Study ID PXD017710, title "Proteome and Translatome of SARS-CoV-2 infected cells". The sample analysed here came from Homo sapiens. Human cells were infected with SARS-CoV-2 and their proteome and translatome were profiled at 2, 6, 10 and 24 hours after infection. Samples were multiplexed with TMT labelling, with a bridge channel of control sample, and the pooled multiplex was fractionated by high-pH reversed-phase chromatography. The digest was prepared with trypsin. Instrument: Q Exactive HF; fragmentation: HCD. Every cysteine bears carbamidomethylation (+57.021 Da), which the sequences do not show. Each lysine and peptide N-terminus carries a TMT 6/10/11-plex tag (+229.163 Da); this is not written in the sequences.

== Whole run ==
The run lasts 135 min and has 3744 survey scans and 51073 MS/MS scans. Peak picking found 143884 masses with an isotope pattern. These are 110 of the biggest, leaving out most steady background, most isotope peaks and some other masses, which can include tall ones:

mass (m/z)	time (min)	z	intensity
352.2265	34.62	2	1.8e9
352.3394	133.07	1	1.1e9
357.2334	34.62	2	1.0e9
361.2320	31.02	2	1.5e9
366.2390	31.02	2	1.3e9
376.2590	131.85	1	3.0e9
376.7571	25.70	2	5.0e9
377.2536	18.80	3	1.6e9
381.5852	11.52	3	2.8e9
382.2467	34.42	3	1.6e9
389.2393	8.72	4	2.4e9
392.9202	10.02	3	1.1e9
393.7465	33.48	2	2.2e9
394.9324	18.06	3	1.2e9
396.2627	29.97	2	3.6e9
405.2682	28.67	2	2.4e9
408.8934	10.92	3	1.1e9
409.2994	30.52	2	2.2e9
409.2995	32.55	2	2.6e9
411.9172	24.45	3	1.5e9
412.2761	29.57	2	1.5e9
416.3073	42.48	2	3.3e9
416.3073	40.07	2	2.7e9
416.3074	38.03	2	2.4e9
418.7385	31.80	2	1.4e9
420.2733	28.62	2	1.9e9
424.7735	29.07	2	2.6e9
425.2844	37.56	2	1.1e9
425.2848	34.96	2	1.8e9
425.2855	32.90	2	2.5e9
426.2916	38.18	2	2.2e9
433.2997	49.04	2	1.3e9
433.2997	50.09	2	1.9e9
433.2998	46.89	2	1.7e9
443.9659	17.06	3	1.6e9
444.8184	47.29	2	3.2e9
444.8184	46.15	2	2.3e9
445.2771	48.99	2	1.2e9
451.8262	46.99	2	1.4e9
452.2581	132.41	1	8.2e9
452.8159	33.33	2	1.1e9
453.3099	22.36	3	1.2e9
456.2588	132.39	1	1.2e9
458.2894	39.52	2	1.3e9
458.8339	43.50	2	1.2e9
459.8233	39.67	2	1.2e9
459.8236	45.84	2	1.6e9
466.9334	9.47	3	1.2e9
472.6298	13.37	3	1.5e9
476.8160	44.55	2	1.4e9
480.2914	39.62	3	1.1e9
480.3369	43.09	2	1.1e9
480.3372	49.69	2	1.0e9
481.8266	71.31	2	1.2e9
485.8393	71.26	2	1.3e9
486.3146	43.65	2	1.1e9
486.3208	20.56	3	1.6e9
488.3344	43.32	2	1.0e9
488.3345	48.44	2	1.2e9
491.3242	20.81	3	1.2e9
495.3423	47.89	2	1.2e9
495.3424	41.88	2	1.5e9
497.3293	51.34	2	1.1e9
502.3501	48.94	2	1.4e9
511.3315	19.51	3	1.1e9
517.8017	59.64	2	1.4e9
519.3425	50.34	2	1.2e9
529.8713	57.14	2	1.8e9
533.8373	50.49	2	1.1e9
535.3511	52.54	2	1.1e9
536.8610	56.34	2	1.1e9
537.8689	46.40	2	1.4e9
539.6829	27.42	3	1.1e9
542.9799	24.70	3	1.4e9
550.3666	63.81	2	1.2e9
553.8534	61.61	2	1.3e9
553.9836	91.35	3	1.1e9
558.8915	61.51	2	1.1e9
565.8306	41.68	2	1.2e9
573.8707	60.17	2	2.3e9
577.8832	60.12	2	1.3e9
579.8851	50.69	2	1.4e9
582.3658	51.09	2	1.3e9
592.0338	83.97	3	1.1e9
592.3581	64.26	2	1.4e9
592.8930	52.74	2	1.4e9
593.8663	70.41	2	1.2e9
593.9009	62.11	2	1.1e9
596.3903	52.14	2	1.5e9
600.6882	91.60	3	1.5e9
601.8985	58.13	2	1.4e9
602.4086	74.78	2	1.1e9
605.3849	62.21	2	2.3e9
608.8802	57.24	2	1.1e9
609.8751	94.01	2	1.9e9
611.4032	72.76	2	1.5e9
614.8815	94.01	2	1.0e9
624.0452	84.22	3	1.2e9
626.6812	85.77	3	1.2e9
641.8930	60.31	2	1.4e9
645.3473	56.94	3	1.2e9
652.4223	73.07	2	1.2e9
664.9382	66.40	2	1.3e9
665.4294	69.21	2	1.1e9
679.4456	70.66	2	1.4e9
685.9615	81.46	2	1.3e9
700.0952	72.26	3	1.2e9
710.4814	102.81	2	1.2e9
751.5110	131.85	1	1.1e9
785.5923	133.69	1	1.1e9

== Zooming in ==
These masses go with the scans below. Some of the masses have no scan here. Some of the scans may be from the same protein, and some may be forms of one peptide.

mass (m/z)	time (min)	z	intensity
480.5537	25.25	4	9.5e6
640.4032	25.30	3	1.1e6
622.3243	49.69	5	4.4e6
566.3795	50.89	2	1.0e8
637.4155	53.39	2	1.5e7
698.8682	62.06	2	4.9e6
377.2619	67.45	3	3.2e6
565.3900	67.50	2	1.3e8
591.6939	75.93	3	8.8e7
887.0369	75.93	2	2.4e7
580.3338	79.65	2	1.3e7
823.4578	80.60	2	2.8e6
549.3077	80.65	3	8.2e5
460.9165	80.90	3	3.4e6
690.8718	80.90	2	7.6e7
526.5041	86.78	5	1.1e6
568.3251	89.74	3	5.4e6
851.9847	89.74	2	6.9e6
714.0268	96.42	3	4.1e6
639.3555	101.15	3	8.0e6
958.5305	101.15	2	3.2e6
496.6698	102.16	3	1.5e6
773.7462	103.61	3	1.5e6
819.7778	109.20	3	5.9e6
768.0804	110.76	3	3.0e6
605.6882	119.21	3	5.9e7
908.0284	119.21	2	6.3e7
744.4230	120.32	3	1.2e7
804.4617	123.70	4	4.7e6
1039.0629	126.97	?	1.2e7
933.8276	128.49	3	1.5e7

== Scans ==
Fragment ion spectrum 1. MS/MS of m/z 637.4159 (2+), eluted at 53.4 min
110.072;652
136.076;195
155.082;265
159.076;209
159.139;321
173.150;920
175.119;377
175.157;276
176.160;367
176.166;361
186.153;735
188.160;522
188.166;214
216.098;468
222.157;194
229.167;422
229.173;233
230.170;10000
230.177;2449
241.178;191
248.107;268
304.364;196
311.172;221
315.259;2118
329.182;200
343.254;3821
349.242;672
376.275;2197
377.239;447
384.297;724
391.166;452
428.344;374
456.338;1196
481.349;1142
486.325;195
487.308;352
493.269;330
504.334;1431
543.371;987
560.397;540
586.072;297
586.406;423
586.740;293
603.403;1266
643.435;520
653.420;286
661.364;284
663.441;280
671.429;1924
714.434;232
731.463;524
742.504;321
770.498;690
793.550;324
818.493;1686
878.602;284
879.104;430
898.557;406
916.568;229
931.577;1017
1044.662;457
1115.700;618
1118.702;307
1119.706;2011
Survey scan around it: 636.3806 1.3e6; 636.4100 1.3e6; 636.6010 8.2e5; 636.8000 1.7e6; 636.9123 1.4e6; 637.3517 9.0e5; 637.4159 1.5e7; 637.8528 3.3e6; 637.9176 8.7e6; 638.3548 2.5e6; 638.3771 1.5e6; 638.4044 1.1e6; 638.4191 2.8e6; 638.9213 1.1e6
Leading candidate: LISQVQK 99%
Protein: Condensin-2 complex subunit D3 (NCAPD3, P42695)
Marked peaks: 230.170 [tag ion]; 311.172 [int(ISQ-H2O)]; 315.259 [a_1]; 329.182 [int(ISQ)]; 343.254 [b_1]; 376.275 [y_1]; 428.344 [a_2]; 456.338 [b_2]; 486.325 [y_2-H2O]; 487.308 [y_2-NH3]; 504.334 [y_2]; 543.371 [b_3]; 603.403 [y_3]; 643.435 [a_4]; 653.420 [b_4-H2O]; 671.429 [b_4]; 714.434 [y_4-NH3]; 731.463 [y_4]; 742.504 [a_5]; 770.498 [b_5]; 818.493 [y_5]; 898.557 [b_6]; 931.577 [y_6]

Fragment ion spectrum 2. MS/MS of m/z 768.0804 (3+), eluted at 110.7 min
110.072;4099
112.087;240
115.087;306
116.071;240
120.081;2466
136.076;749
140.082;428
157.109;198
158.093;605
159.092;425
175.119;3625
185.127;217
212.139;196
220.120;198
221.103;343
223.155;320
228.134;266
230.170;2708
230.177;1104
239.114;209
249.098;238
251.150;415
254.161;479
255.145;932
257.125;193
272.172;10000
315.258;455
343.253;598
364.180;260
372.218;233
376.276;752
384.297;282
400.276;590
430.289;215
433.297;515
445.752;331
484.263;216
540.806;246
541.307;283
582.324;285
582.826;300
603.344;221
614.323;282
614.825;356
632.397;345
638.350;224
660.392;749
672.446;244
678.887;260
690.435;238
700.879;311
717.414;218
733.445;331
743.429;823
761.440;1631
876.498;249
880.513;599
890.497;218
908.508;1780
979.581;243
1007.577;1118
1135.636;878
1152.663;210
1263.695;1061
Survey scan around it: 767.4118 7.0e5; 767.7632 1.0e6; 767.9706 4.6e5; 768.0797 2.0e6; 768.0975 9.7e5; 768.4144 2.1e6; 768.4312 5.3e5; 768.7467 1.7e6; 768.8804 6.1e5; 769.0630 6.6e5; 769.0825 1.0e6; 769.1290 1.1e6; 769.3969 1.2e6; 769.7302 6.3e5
Leading candidate: IGPYTFVQQHLMIGTDPR 99%
Protein: NAD-dependent protein deacetylase sirtuin-1 (SIRT1, Q96EB6)
Marked peaks: 110.072 [imm(H)]; 112.087 [imm(R-NH3)]; 120.081 [imm(F)]; 136.076 [imm(Y)]; 157.109 [y_1-H2O]; 158.093 [y_1-NH3]; 175.119 [y_1]; 223.155 [int(HL-CO)]; 228.134 [int(VQ)]; 230.170 [tag ion]; 251.150 [int(HL)]; 254.161 [y_2-H2O]; 255.145 [y_2-NH3]; 257.125 [int(QQ)]; 272.172 [y_2]; 315.258 [a_1]; 343.253 [b_1]; 400.276 [b_2]; 632.397 [a_4]; 660.392 [b_4]; 700.879 [b_10²⁺]; 733.445 [a_5]; 743.429 [b_5-H2O]; 761.440 [b_5]; 880.513 [a_6]; 890.497 [b_6-H2O]; 908.508 [b_6]; 979.581 [a_7]; 1007.577 [b_7]; 1135.636 [b_8]; 1263.695 [b_9]

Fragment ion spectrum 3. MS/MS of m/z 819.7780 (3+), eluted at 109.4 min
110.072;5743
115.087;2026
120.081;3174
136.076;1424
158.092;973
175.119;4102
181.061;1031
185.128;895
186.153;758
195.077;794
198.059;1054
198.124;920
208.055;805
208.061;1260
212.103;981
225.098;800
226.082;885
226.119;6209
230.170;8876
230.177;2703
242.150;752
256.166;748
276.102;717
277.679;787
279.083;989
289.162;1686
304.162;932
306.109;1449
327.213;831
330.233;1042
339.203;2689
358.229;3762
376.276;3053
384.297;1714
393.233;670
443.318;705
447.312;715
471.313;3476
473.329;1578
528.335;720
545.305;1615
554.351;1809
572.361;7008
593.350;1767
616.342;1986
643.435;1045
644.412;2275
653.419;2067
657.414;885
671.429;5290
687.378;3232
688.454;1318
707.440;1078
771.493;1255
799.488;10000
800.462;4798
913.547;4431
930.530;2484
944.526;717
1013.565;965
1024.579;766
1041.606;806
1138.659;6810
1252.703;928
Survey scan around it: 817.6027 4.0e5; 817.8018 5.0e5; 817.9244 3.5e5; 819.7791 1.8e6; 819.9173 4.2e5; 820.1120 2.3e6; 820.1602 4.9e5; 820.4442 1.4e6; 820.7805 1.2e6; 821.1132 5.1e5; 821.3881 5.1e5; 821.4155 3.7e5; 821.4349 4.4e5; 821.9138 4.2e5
Leading candidate: QLTVQMM(+15.99)QNPQILAALQER 95%
Protein: Nucleosome assembly protein 1-like 1 (NAP1L1, P55209)
Marked peaks: 158.092 [y_1-NH3]; 175.119 [y_1]; 185.128 [int(LA)]; 198.124 [int(PQ-CO)]; 212.103 [int(NP)]; 226.119 [int(PQ)]; 230.170 [tag ion]; 242.150 [int(QI)]; 256.166 [int(LAA)]; 276.102 [int(M(+15.99)Q)]; 279.083 [int(MM(+15.99))]; 304.162 [y_2]; 330.233 [a_1]; 339.203 [int(PQI)]; 358.229 [b_1]; 443.318 [a_2]; 471.313 [b_2]; 545.305 [y_4]; 554.351 [b_3-H2O]; 572.361 [b_3]; 616.342 [y_5]; 643.435 [a_4]; 653.419 [b_4-H2O]; 671.429 [b_4]; 687.378 [y_6]; 771.493 [a_5]; 799.488 [b_5]; 800.462 [y_7]; 913.547 [y_8]; 930.530 [b_6]; 1013.565 [b_7-CH4SO]; 1024.579 [y_9-NH3]; 1041.606 [y_9]; 1138.659 [y_10]; 1252.703 [y_11]

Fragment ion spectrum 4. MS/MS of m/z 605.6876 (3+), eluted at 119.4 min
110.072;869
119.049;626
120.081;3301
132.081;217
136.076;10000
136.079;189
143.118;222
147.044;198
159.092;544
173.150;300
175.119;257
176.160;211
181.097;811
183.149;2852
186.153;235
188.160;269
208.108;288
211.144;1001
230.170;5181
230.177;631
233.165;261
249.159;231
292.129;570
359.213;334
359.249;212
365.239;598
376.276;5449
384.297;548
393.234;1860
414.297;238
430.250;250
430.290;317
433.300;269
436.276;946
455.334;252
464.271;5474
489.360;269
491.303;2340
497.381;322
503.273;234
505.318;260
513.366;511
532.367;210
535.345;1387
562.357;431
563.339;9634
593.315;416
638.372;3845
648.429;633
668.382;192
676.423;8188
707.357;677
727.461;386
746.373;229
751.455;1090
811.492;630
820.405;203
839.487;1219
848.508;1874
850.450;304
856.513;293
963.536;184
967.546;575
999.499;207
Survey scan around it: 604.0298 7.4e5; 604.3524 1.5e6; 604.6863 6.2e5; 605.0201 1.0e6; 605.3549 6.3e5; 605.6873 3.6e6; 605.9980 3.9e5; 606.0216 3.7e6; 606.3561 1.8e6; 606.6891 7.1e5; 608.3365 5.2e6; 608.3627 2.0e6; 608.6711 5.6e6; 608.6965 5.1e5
Leading candidate: YAVLYQPLFDK 99%
Protein: Nucleosome assembly protein 1-like 1 (NAP1L1, P55209)
Marked peaks: 120.081 [imm(F)]; 136.076 [imm(Y)]; 183.149 [int(PL-CO)]; 211.144 [int(PL)]; 230.170 [tag ion]; 292.129 [int(YQ)]; 359.249 [y_1-NH3]; 365.239 [a_1]; 376.276 [y_1]; 393.234 [b_1]; 436.276 [a_2]; 464.271 [b_2]; 491.303 [y_2]; 535.345 [a_3]; 563.339 [b_3]; 638.372 [y_3]; 648.429 [a_4]; 676.423 [b_4]; 751.455 [y_4]; 811.492 [a_5]; 839.487 [b_5]; 848.508 [y_5]; 967.546 [b_6]

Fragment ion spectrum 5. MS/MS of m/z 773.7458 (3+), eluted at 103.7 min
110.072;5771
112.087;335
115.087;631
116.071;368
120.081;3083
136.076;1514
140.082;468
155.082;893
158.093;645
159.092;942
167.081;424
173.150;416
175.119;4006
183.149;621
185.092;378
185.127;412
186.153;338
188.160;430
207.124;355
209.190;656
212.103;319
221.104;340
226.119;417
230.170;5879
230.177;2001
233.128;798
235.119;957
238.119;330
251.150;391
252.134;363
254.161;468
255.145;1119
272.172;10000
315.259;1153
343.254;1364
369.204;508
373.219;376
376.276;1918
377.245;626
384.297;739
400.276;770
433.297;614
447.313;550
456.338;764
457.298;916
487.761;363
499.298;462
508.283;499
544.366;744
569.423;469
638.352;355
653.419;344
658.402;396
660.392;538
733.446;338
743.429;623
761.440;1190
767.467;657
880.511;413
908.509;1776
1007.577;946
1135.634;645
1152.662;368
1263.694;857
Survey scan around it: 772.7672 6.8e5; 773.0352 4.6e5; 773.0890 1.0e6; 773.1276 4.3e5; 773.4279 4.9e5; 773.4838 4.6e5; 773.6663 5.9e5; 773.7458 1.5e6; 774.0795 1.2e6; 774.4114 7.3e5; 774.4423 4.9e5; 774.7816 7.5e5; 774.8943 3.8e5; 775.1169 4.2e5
Leading candidate: IGPYTFVQQHLM(+15.99)IGTDPR selected as M+1 99%
Protein: NAD-dependent protein deacetylase sirtuin-1 (SIRT1, Q96EB6)
Marked peaks: 110.072 [imm(H)]; 112.087 [imm(R-NH3)]; 120.081 [imm(F)]; 136.076 [imm(Y)]; 155.082 [int(GP)]; 158.093 [y_1-NH3]; 175.119 [y_1]; 230.170 [tag ion]; 251.150 [int(HL)]; 254.161 [y_2-H2O]; 255.145 [y_2-NH3]; 272.172 [y_2]; 315.259 [a_1]; 343.254 [b_1]; 400.276 [b_2]; 660.392 [b_4]; 733.446 [a_5]; 743.429 [b_5-H2O]; 761.440 [b_5]; 880.511 [a_6]; 908.509 [b_6]; 1007.577 [b_7]; 1135.634 [b_8]; 1263.694 [b_9]

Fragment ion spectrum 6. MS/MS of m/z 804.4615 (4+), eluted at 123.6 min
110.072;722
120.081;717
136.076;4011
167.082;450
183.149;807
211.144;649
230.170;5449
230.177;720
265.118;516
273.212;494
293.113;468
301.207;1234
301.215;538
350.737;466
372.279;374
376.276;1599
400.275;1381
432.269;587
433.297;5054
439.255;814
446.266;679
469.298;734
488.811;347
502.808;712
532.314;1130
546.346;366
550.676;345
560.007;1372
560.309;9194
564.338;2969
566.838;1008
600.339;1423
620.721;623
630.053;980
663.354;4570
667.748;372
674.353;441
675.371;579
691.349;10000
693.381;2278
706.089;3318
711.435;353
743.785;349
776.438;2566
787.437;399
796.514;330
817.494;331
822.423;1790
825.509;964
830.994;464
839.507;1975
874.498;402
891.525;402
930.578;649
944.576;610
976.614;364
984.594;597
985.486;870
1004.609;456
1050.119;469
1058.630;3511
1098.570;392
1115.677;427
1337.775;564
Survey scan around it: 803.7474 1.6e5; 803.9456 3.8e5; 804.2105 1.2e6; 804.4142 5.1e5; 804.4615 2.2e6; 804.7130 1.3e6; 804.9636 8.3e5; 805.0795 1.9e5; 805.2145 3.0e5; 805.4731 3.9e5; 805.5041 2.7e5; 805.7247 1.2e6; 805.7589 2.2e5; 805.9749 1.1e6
Leading candidate: RIQTYLQSTKPIIDLYEEMGK selected as M+1 99%
Protein: UMP-CMP kinase (CMPK1, P30085)
Marked peaks: 136.076 [imm(Y)]; 183.149 [int(PI-CO)]; 211.144 [int(PI)]; 230.170 [tag ion]; 265.118 [int(TY)]; 293.113 [int(YE)]; 376.276 [y_1]; 433.297 [y_2]; 439.255 [int(PIID)]; 446.266 [b_5²⁺]; 502.808 [b_6²⁺]; 546.346 [int(STK)]; 560.007 [b_10³⁺]; 564.338 [y_3]; 566.838 [b_7²⁺]; 630.053 [b_12³⁺]; 667.748 [b_13³⁺]; 675.371 [y_4-H2O]; 693.381 [y_4]; 706.089 [b_14³⁺]; 711.435 [b_4-NH3]; 743.785 [b_15³⁺]; 822.423 [y_5]; 830.994 [b_10-NH3²⁺]; 839.507 [b_10²⁺]; 874.498 [b_5-NH3]; 891.525 [b_5]; 944.576 [b_12²⁺]; 976.614 [a_6]; 985.486 [y_6]; 1004.609 [b_6]; 1050.119 [b_14-NH3²⁺]; 1058.630 [b_14²⁺]; 1098.570 [y_7]

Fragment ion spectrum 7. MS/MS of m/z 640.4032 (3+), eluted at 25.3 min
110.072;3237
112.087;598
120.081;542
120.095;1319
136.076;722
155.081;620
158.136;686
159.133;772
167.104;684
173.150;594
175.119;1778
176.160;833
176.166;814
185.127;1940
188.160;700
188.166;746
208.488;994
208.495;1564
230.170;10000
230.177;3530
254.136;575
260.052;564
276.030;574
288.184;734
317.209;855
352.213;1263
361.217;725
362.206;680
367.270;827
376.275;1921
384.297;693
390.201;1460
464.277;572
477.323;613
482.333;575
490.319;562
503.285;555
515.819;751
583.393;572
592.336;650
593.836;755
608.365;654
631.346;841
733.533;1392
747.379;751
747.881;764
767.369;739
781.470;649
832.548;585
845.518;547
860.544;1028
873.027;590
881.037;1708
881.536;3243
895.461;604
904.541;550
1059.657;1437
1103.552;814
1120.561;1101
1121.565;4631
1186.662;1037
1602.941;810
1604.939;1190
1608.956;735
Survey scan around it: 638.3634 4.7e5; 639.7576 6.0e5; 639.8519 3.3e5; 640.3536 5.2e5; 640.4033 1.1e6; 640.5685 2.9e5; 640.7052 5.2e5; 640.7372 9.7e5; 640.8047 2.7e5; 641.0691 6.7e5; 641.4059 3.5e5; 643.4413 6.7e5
Leading candidate: CIKPNDKK 98%
Protein: Unconventional myosin-Id (MYO1D, O94832) (or a close relative)
Marked peaks: 230.170 [tag ion]; 362.206 [a_1]; 367.270 [y_2²⁺]; 376.275 [y_1]; 390.201 [b_1]; 503.285 [b_2]; 593.836 [b_6²⁺]; 733.533 [y_2]; 832.548 [a_3]; 860.544 [b_3]; 1059.657 [y_5]; 1186.662 [b_6]

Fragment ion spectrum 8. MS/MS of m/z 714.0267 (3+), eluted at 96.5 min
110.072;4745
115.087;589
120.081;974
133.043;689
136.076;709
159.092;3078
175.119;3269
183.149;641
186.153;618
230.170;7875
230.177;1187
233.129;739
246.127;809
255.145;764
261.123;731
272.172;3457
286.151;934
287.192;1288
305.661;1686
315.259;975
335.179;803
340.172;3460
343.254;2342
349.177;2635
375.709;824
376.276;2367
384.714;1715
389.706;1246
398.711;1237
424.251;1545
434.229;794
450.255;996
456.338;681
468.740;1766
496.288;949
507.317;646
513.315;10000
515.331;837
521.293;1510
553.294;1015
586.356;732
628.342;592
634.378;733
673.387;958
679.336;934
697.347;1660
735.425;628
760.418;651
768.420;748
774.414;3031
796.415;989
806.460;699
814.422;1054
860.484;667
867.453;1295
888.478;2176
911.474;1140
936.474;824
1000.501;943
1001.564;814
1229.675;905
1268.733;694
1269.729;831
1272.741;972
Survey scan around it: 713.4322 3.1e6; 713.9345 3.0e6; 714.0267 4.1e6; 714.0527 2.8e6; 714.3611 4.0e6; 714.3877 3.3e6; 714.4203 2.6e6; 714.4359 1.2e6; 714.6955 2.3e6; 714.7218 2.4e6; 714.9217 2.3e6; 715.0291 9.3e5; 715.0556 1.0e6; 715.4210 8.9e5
Leading candidate: GHEGSVACLWWDPIQR 99%
Protein: WD repeat and FYVE domain-containing protein 1 (WDFY1, Q8IWB7)
Marked peaks: 110.072 [imm(H)]; 133.043 [imm(C(cam))]; 159.092 [imm(W)]; 175.119 [y_1]; 230.170 [tag ion]; 286.151 [y_2-NH3]; 287.192 [b_1]; 305.661 [b_4²⁺]; 340.172 [b_5-H2O²⁺]; 349.177 [b_5²⁺]; 389.706 [b_6-H2O²⁺]; 398.711 [b_6²⁺]; 424.251 [b_2]; 434.229 [b_7²⁺]; 496.288 [y_4-NH3]; 513.315 [y_4]; 553.294 [b_3]; 628.342 [y_5]; 679.336 [b_5-H2O]; 697.347 [b_5]; 768.420 [a_6]; 796.415 [b_6]; 814.422 [y_6]; 867.453 [b_7]; 1000.501 [y_7]

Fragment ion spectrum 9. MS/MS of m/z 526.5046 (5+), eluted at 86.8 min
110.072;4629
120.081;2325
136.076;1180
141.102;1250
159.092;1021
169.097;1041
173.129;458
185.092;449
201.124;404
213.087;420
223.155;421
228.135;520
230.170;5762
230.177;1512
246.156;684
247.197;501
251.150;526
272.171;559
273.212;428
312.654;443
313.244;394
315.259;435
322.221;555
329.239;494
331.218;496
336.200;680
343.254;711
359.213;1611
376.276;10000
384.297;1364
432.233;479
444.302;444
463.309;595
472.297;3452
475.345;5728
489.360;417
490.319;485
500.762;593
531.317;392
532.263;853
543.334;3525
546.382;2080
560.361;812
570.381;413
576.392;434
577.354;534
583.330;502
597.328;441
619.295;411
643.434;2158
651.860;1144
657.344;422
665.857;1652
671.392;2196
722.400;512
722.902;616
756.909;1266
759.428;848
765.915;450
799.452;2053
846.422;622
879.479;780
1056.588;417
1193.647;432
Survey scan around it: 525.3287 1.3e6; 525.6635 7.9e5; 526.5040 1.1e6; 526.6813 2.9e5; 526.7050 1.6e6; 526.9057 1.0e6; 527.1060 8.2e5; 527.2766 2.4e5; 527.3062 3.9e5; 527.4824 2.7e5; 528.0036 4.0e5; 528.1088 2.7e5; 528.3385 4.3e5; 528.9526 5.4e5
Leading candidate: ELAQQIGSHHISLNIDPAVK 99%
Protein: Glutamine-dependent NAD(+) synthetase (NADSYN1, Q6IA69)
Marked peaks: 110.072 [imm(H)]; 141.102 [int(PA-CO)]; 169.097 [int(PA)]; 173.129 [int(IS-CO)]; 185.092 [int(DP-CO)]; 201.124 [int(IS)]; 213.087 [int(DP)]; 223.155 [int(HI-CO)]; 228.135 [int(LN)]; 230.170 [tag ion]; 251.150 [int(HI)]; 322.221 [y_4²⁺]; 331.218 [a_1]; 359.213 [b_1]; 376.276 [y_1]; 444.302 [a_2]; 472.297 [b_2]; 475.345 [y_2]; 543.334 [b_3]; 546.382 [y_3]; 597.328 [b_9²⁺]; 643.434 [y_4]; 657.344 [b_10-NH3²⁺]; 665.857 [b_10²⁺]; 671.392 [b_4]; 722.400 [b_11²⁺]; 722.902 [b_11²⁺ M+1]; 756.909 [b_12-H2O²⁺]; 765.915 [b_12²⁺]; 799.452 [b_5]; 879.479 [b_14²⁺]; 1056.588 [b_8]; 1193.647 [b_9]

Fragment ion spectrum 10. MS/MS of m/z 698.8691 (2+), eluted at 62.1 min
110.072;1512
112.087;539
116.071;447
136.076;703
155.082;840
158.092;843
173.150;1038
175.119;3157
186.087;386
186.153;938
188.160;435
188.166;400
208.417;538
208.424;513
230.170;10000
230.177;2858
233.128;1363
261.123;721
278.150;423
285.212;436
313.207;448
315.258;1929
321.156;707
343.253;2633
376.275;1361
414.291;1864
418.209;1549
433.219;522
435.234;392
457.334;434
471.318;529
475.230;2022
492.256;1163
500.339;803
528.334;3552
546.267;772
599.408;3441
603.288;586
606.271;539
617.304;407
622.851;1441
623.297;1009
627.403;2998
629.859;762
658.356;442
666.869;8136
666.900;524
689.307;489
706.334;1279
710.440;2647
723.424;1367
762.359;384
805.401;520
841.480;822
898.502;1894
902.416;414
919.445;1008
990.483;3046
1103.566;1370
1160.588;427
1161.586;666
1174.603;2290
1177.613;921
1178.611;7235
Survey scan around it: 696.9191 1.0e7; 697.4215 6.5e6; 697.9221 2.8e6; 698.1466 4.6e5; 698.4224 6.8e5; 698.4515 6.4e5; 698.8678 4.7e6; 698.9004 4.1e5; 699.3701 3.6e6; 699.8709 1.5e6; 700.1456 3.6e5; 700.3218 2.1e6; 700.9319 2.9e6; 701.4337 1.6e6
Leading candidate: LANVM(+15.99)MGPYR 98%
Protein: Vinculin (VCL, P18206)
Marked peaks: 112.087 [imm(R-NH3)]; 136.076 [imm(Y)]; 158.092 [y_1-NH3]; 175.119 [y_1]; 230.170 [tag ion]; 315.258 [a_1]; 321.156 [y_2-NH3]; 343.253 [b_1]; 414.291 [b_2]; 418.209 [y_3-NH3]; 435.234 [y_3]; 475.230 [y_4-NH3]; 492.256 [y_4]; 500.339 [a_3]; 528.334 [b_3]; 599.408 [a_4]; 606.271 [y_5-NH3]; 623.297 [y_5]; 627.403 [b_4]; 666.869 [p-CH4SO²⁺]; 706.334 [y_6-CH4SO]; 710.440 [b_5-CH4SO]; 805.401 [y_7-CH4SO]; 841.480 [b_6-CH4SO]; 898.502 [b_7-CH4SO]; 919.445 [y_8-CH4SO]; 990.483 [y_9-CH4SO]

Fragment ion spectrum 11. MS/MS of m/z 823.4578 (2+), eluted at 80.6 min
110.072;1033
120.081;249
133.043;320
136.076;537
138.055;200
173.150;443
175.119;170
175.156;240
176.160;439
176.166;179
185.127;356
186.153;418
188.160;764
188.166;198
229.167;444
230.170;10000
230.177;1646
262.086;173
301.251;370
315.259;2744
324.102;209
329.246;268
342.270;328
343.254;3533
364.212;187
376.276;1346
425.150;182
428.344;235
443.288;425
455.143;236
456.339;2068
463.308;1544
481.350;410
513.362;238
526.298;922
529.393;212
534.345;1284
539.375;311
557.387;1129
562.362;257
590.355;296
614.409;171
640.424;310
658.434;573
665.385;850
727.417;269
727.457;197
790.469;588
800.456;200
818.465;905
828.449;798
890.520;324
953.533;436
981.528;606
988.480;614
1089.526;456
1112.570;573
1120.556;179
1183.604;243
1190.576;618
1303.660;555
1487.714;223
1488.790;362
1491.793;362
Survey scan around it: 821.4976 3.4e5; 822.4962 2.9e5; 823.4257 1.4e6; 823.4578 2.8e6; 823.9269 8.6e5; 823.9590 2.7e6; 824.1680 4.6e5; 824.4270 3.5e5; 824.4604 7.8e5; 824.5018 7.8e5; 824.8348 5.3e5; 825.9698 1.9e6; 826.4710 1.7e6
Leading candidate: ILTTCYMASK 99%
Protein: Glutamine-dependent NAD(+) synthetase (NADSYN1, Q6IA69)
Marked peaks: 133.043 [imm(C(cam))]; 136.076 [imm(Y)]; 230.170 [tag ion]; 262.086 [int(TC)]; 315.259 [a_1]; 324.102 [int(CY)]; 343.254 [b_1]; 376.276 [y_1]; 425.150 [int(TCY)]; 428.344 [a_2]; 455.143 [int(CYM)]; 456.339 [b_2]; 463.308 [y_2]; 529.393 [a_3]; 534.345 [y_3]; 539.375 [b_3-H2O]; 557.387 [b_3]; 640.424 [b_4-H2O]; 658.434 [b_4]; 665.385 [y_4]; 790.469 [a_5]; 800.456 [b_5-H2O]; 818.465 [b_5]; 828.449 [y_5]; 953.533 [a_6]; 981.528 [b_6]; 988.480 [y_6]; 1089.526 [y_7]; 1112.570 [b_7]; 1183.604 [b_8]; 1190.576 [y_8]; 1303.660 [y_9]

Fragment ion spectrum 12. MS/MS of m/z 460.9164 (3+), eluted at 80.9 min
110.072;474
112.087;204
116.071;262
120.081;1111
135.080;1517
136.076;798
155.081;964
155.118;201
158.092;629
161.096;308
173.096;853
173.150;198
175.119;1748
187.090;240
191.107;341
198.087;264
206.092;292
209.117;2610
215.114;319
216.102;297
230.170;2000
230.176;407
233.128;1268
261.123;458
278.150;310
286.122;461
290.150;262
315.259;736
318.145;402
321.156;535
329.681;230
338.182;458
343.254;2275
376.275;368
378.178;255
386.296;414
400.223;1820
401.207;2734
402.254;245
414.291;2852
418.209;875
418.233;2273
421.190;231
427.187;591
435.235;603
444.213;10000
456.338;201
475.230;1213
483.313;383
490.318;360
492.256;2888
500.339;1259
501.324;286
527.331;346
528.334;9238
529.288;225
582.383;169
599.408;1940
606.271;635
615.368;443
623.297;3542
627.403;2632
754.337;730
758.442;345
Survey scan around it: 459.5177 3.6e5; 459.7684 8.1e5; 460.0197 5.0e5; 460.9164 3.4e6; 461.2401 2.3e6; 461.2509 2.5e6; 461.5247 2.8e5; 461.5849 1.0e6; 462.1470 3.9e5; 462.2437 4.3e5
Against scan 10, the neutral mass is about 16.00 Da lighter. The peaks in common include that scan's b_1, b_2, b_3, b_4, y_1, y_3, y_4 and y_5.
Leading candidate: LANVMMGPYR 99%
Protein: Vinculin (VCL, P18206)
Marked peaks: 112.087 [imm(R-NH3)]; 136.076 [imm(Y)]; 155.081 [int(GP)]; 158.092 [y_1-NH3]; 175.119 [y_1]; 230.170 [tag ion]; 233.128 [int(PY-CO)]; 261.123 [int(PY)]; 286.122 [int(MGP)]; 315.259 [a_1]; 318.145 [int(GPY)]; 321.156 [y_2-NH3]; 338.182 [y_2]; 343.254 [b_1]; 386.296 [a_2]; 414.291 [b_2]; 418.209 [y_3-NH3]; 435.235 [y_3]; 475.230 [y_4-NH3]; 492.256 [y_4]; 500.339 [a_3]; 528.334 [b_3]; 599.408 [a_4]; 606.271 [y_5-NH3]; 623.297 [y_5]; 627.403 [b_4]; 754.337 [y_6]; 758.442 [b_5]

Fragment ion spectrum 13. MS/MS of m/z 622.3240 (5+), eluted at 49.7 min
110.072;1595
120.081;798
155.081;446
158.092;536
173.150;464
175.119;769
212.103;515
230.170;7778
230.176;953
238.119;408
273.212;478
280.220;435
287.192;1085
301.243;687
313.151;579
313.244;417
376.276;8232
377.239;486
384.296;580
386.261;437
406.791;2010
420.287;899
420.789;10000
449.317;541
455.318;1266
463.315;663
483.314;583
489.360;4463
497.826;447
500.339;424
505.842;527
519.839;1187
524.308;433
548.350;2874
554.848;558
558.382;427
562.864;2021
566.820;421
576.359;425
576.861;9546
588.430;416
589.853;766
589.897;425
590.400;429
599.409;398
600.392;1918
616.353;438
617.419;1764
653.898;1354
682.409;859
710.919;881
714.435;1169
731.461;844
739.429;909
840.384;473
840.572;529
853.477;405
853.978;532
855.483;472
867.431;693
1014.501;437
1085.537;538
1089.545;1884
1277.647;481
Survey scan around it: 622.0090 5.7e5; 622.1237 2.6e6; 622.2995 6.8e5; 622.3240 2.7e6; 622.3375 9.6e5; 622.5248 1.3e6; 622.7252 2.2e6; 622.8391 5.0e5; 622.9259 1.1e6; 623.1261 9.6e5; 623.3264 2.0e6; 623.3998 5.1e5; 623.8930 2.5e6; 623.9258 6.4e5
Leading candidate: unknown

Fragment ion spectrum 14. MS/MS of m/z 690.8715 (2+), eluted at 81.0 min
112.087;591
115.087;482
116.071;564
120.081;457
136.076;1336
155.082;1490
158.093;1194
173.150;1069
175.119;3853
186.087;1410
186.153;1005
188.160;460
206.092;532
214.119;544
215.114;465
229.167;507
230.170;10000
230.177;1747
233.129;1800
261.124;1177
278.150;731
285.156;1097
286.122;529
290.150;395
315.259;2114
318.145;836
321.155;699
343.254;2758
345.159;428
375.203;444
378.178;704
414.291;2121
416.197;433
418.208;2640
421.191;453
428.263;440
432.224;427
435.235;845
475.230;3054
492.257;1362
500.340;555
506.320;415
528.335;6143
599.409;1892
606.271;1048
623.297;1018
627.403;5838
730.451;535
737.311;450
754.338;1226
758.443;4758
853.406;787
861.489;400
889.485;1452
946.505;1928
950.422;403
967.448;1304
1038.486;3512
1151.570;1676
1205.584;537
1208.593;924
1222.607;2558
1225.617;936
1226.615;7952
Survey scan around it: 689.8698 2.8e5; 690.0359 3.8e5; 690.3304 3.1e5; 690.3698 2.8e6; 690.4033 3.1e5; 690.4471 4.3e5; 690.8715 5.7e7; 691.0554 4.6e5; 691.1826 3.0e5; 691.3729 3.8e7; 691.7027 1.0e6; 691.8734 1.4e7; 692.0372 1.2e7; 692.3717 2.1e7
The same neutral mass as scan 12, in a different charge state and at about the same time. Shared peaks include scan 12's b_3, b_4, b_5, y_1, y_3, y_4, y_5 and y_6.
Leading candidate: LANVMMGPYR 99%
Protein: Vinculin (VCL, P18206)
Marked peaks: 112.087 [imm(R-NH3)]; 136.076 [imm(Y)]; 155.082 [int(GP)]; 158.093 [y_1-NH3]; 175.119 [y_1]; 186.087 [int(AN)]; 214.119 [int(NV)]; 230.170 [tag ion]; 233.129 [int(PY-CO)]; 261.124 [int(PY)]; 285.156 [int(ANV)]; 286.122 [int(MGP)]; 315.259 [a_1]; 318.145 [int(GPY)]; 321.155 [y_2-NH3]; 343.254 [b_1]; 345.159 [int(NVM)]; 414.291 [b_2]; 416.197 [int(ANVM)]; 418.208 [y_3-NH3]; 435.235 [y_3]; 475.230 [y_4-NH3]; 492.257 [y_4]; 500.340 [a_3]; 528.335 [b_3]; 599.409 [a_4]; 606.271 [y_5-NH3]; 623.297 [y_5]; 627.403 [b_4]; 730.451 [a_5]; 737.311 [y_6-NH3]; 754.338 [y_6]; 758.443 [b_5]; 853.406 [y_7]; 861.489 [a_6]; 889.485 [b_6]; 946.505 [b_7]; 950.422 [y_8-NH3]; 967.448 [y_8]; 1038.486 [y_9]

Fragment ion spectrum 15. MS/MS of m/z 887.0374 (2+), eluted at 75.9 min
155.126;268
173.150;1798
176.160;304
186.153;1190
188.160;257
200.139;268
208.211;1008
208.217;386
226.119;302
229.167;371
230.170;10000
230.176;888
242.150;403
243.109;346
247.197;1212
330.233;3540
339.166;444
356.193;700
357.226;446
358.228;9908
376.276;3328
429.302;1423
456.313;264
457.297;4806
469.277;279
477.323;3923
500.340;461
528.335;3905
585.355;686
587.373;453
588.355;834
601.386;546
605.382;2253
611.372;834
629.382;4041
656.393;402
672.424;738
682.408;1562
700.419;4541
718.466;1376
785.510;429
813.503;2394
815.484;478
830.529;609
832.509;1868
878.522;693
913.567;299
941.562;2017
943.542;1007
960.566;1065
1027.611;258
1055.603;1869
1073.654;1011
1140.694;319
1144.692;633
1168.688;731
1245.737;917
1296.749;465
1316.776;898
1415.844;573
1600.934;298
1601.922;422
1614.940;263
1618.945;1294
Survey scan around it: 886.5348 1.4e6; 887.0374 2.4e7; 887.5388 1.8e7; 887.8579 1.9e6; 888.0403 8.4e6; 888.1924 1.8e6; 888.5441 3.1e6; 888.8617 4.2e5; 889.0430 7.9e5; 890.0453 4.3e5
Leading candidate: QVATALQNLQTK 99%
Protein: Vinculin (VCL, P18206)
Marked peaks: 230.170 [tag ion]; 242.150 [int(LQ)]; 243.109 [int(QN)]; 330.233 [a_1]; 356.193 [int(LQN)]; 358.228 [b_1]; 376.276 [y_1]; 429.302 [a_2]; 457.297 [b_2]; 469.277 [int(LQNL)]; 477.323 [y_2]; 500.340 [a_3]; 528.335 [b_3]; 587.373 [y_3-H2O]; 588.355 [y_3-NH3]; 601.386 [a_4]; 605.382 [y_3]; 611.372 [b_4-H2O]; 629.382 [b_4]; 672.424 [a_5]; 682.408 [b_5-H2O]; 700.419 [b_5]; 718.466 [y_4]; 785.510 [a_6]; 813.503 [b_6]; 815.484 [y_5-NH3]; 832.509 [y_5]; 878.522 [p-NH3²⁺]; 913.567 [a_7]; 941.562 [b_7]; 943.542 [y_6-NH3]; 960.566 [y_6]; 1027.611 [a_8]; 1055.603 [b_8]; 1073.654 [y_7]; 1140.694 [a_9]; 1144.692 [y_8]; 1168.688 [b_9]; 1245.737 [y_9]; 1296.749 [b_10]; 1316.776 [y_10]; 1415.844 [y_11]

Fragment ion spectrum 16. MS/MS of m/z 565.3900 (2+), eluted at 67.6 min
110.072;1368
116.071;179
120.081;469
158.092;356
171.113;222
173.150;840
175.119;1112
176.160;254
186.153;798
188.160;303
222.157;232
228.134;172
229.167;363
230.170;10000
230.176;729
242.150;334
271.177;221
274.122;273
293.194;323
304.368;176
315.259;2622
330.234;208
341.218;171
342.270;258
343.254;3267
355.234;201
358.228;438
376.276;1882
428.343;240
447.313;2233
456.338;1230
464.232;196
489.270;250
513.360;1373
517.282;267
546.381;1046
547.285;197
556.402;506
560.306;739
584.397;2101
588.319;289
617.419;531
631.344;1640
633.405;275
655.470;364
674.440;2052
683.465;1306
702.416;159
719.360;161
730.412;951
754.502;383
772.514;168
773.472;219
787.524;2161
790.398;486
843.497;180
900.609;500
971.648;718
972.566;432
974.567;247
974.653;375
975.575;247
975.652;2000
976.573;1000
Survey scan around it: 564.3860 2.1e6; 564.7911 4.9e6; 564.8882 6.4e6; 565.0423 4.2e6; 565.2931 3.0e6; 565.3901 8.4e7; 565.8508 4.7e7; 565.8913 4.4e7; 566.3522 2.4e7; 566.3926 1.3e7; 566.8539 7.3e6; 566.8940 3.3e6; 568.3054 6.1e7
Leading candidate: ILGAVAK 70%; else IIGAVAK 25%
Mass alone cannot separate the I and L versions.
Protein: Vinculin (VCL, P18206) (or a close relative)
Marked peaks for the leading candidate: 171.113 [int(LG)]; 228.134 [int(GAV)]; 230.170 [tag ion]; 242.150 [int(LGA)]; 315.259 [a_1]; 341.218 [int(LGAV)]; 343.254 [b_1]; 376.276 [y_1]; 428.343 [a_2]; 447.313 [y_2]; 456.338 [b_2]; 513.360 [b_3]; 546.381 [y_3]; 556.402 [a_4]; 584.397 [b_4]; 617.419 [y_4]; 655.470 [a_5]; 674.440 [y_5]; 683.465 [b_5]; 754.502 [b_6]; 787.524 [y_6]
Probably mixed in: QMAAVLLR/2 at m/z 565.85, with 175.119 [y_1]; 489.270 [b_2]; 560.306 [b_3]; 631.344 [b_4]; 730.412 [b_5]; 773.472 [y_7]; 843.497 [b_6]

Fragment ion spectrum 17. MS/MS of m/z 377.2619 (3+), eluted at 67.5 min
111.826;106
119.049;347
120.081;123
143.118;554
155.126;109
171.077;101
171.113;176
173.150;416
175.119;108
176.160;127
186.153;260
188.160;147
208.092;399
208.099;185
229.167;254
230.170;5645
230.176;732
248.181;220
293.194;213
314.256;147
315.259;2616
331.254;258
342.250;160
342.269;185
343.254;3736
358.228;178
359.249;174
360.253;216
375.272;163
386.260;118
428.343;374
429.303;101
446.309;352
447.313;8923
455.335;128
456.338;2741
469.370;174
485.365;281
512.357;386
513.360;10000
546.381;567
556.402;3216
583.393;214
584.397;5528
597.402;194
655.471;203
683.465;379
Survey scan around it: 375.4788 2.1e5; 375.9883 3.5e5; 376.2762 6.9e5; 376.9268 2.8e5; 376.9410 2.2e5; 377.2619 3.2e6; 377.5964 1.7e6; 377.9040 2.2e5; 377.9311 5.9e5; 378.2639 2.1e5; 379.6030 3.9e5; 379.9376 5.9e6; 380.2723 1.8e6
Leading candidate: ILGAVAK 70%; else IIGAVAK 25%
Mass alone cannot separate the I and L versions.
Protein: Vinculin (VCL, P18206) (or a close relative)
Marked peaks for the leading candidate: 143.118 [int(LG-CO)]; 171.113 [int(LG)]; 230.170 [tag ion]; 315.259 [a_1]; 343.254 [b_1]; 359.249 [y_1-NH3]; 428.343 [a_2]; 429.303 [y_2-H2O]; 447.313 [y_2]; 456.338 [b_2]; 485.365 [a_3]; 513.360 [b_3]; 546.381 [y_3]; 556.402 [a_4]; 584.397 [b_4]; 655.471 [a_5]; 683.465 [b_5]

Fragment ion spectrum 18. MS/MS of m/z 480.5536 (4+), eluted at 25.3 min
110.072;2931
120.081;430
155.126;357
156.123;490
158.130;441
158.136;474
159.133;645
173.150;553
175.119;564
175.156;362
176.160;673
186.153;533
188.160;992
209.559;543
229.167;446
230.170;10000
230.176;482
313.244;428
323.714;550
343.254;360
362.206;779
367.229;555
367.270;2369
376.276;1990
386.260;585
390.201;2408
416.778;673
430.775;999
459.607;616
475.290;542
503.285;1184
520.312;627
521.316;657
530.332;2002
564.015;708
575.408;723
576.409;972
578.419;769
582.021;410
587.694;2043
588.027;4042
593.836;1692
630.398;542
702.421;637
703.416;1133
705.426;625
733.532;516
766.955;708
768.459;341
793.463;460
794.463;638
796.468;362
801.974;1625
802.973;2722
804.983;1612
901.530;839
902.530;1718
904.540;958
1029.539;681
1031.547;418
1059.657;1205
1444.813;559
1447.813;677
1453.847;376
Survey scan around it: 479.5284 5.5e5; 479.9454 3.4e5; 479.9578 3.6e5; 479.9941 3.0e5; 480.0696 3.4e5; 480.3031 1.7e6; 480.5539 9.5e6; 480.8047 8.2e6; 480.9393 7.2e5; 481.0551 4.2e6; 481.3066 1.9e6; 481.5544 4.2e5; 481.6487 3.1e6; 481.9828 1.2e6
The same neutral mass as scan 7, at another charge and at about the same time. Shared peaks include that scan's b_1, b_2, b_6²⁺, y_1, y_2, y_2²⁺ and y_5.
Leading candidate: CIKPNDKK 99%
Protein: Unconventional myosin-Id (MYO1D, O94832) (or a close relative)
Marked peaks: 230.170 [tag ion]; 362.206 [a_1]; 367.270 [y_2²⁺]; 376.276 [y_1]; 390.201 [b_1]; 430.775 [b_3²⁺]; 475.290 [a_2]; 503.285 [b_2]; 530.332 [y_5²⁺]; 593.836 [b_6²⁺]; 733.532 [y_2]; 1059.657 [y_5]

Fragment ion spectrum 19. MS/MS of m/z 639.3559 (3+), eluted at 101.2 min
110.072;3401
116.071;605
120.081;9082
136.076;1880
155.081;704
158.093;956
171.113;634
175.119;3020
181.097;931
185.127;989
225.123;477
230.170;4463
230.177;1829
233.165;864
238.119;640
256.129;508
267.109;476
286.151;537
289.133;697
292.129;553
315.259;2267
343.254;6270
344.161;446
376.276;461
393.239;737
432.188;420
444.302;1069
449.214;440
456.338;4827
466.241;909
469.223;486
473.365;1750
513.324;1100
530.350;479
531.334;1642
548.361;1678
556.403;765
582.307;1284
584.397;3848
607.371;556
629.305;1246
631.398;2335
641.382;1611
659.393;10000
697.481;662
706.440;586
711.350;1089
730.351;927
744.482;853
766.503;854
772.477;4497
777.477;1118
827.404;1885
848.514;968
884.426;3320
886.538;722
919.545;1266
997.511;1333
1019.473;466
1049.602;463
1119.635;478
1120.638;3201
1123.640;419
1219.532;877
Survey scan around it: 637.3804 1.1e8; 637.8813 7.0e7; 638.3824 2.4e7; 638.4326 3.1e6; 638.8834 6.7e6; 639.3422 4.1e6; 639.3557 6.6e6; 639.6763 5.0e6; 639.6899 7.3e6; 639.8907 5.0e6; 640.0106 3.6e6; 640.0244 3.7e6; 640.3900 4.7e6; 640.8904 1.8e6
Leading candidate: ITSQIFIGPTYYQR 99%
Protein: DNA-directed RNA polymerase II subunit RPB2 (POLR2B, P30876)
Marked peaks: 120.081 [imm(F)]; 136.076 [imm(Y)]; 155.081 [int(GP)]; 158.093 [y_1-NH3]; 171.113 [int(IG)]; 175.119 [y_1]; 230.170 [tag ion]; 238.119 [int(GPT-H2O)]; 256.129 [int(GPT)]; 286.151 [y_2-NH3]; 292.129 [int(YQ)]; 315.259 [a_1]; 343.254 [b_1]; 444.302 [b_2]; 449.214 [y_3-NH3]; 466.241 [y_3]; 513.324 [b_3-H2O]; 531.334 [b_3]; 629.305 [y_4]; 631.398 [a_4]; 641.382 [b_4-H2O]; 659.393 [b_4]; 730.351 [y_5]; 744.482 [a_5]; 772.477 [b_5]; 827.404 [y_6]; 884.426 [y_7]; 919.545 [b_6]; 997.511 [y_8]

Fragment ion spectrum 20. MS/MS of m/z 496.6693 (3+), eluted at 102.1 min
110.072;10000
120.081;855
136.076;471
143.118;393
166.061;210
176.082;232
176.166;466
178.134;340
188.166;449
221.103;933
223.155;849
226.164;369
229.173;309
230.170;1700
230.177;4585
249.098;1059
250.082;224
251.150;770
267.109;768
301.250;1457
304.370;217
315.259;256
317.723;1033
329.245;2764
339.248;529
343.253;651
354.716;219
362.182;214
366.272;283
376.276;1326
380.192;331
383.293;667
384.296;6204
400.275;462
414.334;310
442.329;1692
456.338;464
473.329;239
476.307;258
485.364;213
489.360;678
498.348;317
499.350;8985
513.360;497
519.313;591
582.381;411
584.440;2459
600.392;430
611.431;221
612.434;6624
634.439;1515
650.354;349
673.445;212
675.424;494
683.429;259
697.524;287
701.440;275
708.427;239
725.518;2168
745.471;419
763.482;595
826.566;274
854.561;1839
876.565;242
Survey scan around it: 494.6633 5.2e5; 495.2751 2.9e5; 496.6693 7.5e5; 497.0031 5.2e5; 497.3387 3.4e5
Leading candidate: unassigned

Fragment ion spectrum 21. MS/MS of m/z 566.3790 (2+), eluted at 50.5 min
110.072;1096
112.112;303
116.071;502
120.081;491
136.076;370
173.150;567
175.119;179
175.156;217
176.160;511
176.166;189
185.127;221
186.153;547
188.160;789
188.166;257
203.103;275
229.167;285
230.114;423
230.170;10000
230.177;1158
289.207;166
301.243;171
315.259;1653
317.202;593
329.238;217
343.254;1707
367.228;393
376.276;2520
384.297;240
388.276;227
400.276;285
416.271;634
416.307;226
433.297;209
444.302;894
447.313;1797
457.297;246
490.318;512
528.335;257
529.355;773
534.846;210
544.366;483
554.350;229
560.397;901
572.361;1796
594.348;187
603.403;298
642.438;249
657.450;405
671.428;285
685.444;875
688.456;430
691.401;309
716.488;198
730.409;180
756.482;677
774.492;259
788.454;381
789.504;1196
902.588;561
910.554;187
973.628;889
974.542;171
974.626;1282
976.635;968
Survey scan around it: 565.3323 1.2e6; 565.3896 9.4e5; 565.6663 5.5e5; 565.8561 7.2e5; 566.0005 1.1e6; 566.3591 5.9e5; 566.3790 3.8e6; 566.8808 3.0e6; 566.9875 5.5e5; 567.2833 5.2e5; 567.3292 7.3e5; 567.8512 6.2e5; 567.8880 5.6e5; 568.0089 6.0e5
Leading candidate: SVLVGAK 50%
Protein: Dynein axonemal heavy chain 9 (DNAH9, Q9NYC9), if the peptide is right
Marked peaks: 230.170 [tag ion]; 289.207 [a_1]; 317.202 [b_1]; 376.276 [y_1]; 388.276 [a_2]; 416.271 [b_2]; 447.313 [y_2]; 529.355 [b_3]; 603.403 [y_4]; 657.450 [a_5]; 685.444 [b_5]; 716.488 [y_5]; 756.482 [b_6]

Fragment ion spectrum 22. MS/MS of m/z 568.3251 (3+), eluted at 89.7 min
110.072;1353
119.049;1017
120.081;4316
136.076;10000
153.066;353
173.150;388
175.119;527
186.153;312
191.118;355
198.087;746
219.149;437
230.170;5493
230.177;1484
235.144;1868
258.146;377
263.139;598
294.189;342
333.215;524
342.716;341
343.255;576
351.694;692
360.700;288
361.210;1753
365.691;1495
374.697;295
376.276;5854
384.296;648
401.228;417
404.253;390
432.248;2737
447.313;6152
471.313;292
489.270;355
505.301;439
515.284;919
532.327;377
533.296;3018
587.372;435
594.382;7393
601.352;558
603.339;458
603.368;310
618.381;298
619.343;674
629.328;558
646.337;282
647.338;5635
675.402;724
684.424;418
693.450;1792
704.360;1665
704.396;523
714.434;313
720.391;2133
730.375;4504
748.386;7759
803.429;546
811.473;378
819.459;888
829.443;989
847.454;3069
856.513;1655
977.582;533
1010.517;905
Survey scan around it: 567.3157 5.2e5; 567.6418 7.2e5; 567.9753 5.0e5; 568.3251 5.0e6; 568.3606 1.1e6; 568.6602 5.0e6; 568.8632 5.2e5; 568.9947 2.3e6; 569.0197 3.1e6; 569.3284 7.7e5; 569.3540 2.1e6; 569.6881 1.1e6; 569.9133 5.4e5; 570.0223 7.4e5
Leading candidate: MATNTVYVFAK 99%
Protein: DNA-directed RNA polymerase II subunit RPB2 (POLR2B, P30876)
Marked peaks: 120.081 [imm(F)]; 136.076 [imm(Y)]; 230.170 [tag ion]; 235.144 [int(VY-CO)]; 263.139 [int(VY)]; 333.215 [a_1]; 361.210 [b_1]; 376.276 [y_1]; 404.253 [a_2]; 432.248 [b_2]; 447.313 [y_2]; 505.301 [a_3]; 515.284 [b_3-H2O]; 533.296 [b_3]; 594.382 [y_3]; 619.343 [a_4]; 629.328 [b_4-H2O]; 647.338 [b_4]; 693.450 [y_4]; 720.391 [a_5]; 730.375 [b_5-H2O]; 748.386 [b_5]; 819.459 [a_6]; 829.443 [b_6-H2O]; 847.454 [b_6]; 856.513 [y_5]; 1010.517 [b_7]
Probably mixed in: GGGLSLLPPPPGGK/3 at m/z 569.02, with 587.372 [y_4]; 601.352 [b_5]; 684.424 [y_5]; 714.434 [b_6]

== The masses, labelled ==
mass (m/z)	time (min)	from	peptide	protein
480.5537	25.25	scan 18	CIKPNDKK	MYO1D (or a close relative)
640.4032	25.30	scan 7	CIKPNDKK	MYO1D (or a close relative)
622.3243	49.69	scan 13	unknown	-
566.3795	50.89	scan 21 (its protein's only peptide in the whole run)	SVLVGAK (only a guess)	DNAH9, if the peptide is right (rests on one peptide)
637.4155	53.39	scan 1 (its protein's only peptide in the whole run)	LISQVQK	NCAPD3 (rests on one peptide)
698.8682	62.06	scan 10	LANVM(+15.99)MGPYR	VCL
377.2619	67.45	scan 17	ILGAVAK (I or L uncertain)	VCL (or a close relative)
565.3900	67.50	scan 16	ILGAVAK (I or L uncertain)	VCL (or a close relative)
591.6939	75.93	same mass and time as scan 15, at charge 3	QVATALQNLQTK	VCL
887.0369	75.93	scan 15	QVATALQNLQTK	VCL
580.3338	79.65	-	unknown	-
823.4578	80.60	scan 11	ILTTCYMASK	NADSYN1
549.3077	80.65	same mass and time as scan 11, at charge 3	ILTTCYMASK	NADSYN1
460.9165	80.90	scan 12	LANVMMGPYR	VCL
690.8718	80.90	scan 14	LANVMMGPYR	VCL
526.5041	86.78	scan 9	ELAQQIGSHHISLNIDPAVK	NADSYN1
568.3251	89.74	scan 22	MATNTVYVFAK	POLR2B
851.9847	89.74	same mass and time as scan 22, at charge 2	MATNTVYVFAK	POLR2B
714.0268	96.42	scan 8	GHEGSVACLWWDPIQR	WDFY1
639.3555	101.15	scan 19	ITSQIFIGPTYYQR	POLR2B
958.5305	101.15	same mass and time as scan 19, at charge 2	ITSQIFIGPTYYQR	POLR2B
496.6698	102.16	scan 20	unknown	-
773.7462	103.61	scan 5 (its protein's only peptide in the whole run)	IGPYTFVQQHLM(+15.99)IGTDPR selected as M+1	SIRT1 (rests on one peptide)
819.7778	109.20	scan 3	QLTVQMM(+15.99)QNPQILAALQER	NAP1L1
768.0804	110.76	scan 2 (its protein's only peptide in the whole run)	IGPYTFVQQHLMIGTDPR	SIRT1 (rests on one peptide)
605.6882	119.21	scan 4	YAVLYQPLFDK	NAP1L1
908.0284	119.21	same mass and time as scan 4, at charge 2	YAVLYQPLFDK	NAP1L1
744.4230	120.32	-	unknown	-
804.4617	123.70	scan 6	RIQTYLQSTKPIIDLYEEMGK selected as M+1	CMPK1
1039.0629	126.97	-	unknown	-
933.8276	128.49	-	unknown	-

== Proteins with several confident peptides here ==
- Scans 3 and 4: 2 peptides of Nucleosome assembly protein 1-like 1 (NAP1L1, P55209). These scans cover residues 37-55 and 106-116 of its 391 residues.
- Scans 9 and 11: 2 peptides of Glutamine-dependent NAD(+) synthetase (NADSYN1, Q6IA69). These scans cover residues 412-421 and 433-452 of its 706 residues.
- Scans 10, 12, 14, 15, 16 and 17: 3 peptides of Vinculin (VCL, P18206). These scans cover residues 465-476, 529-538 and 824-830 of its 1134 residues. 1 of the peptides could also come from a close relative.
- Scans 19 and 22: 2 peptides of DNA-directed RNA polymerase II subunit RPB2 (POLR2B, P30876). These scans cover residues 200-210 and 1037-1050 of its 1174 residues.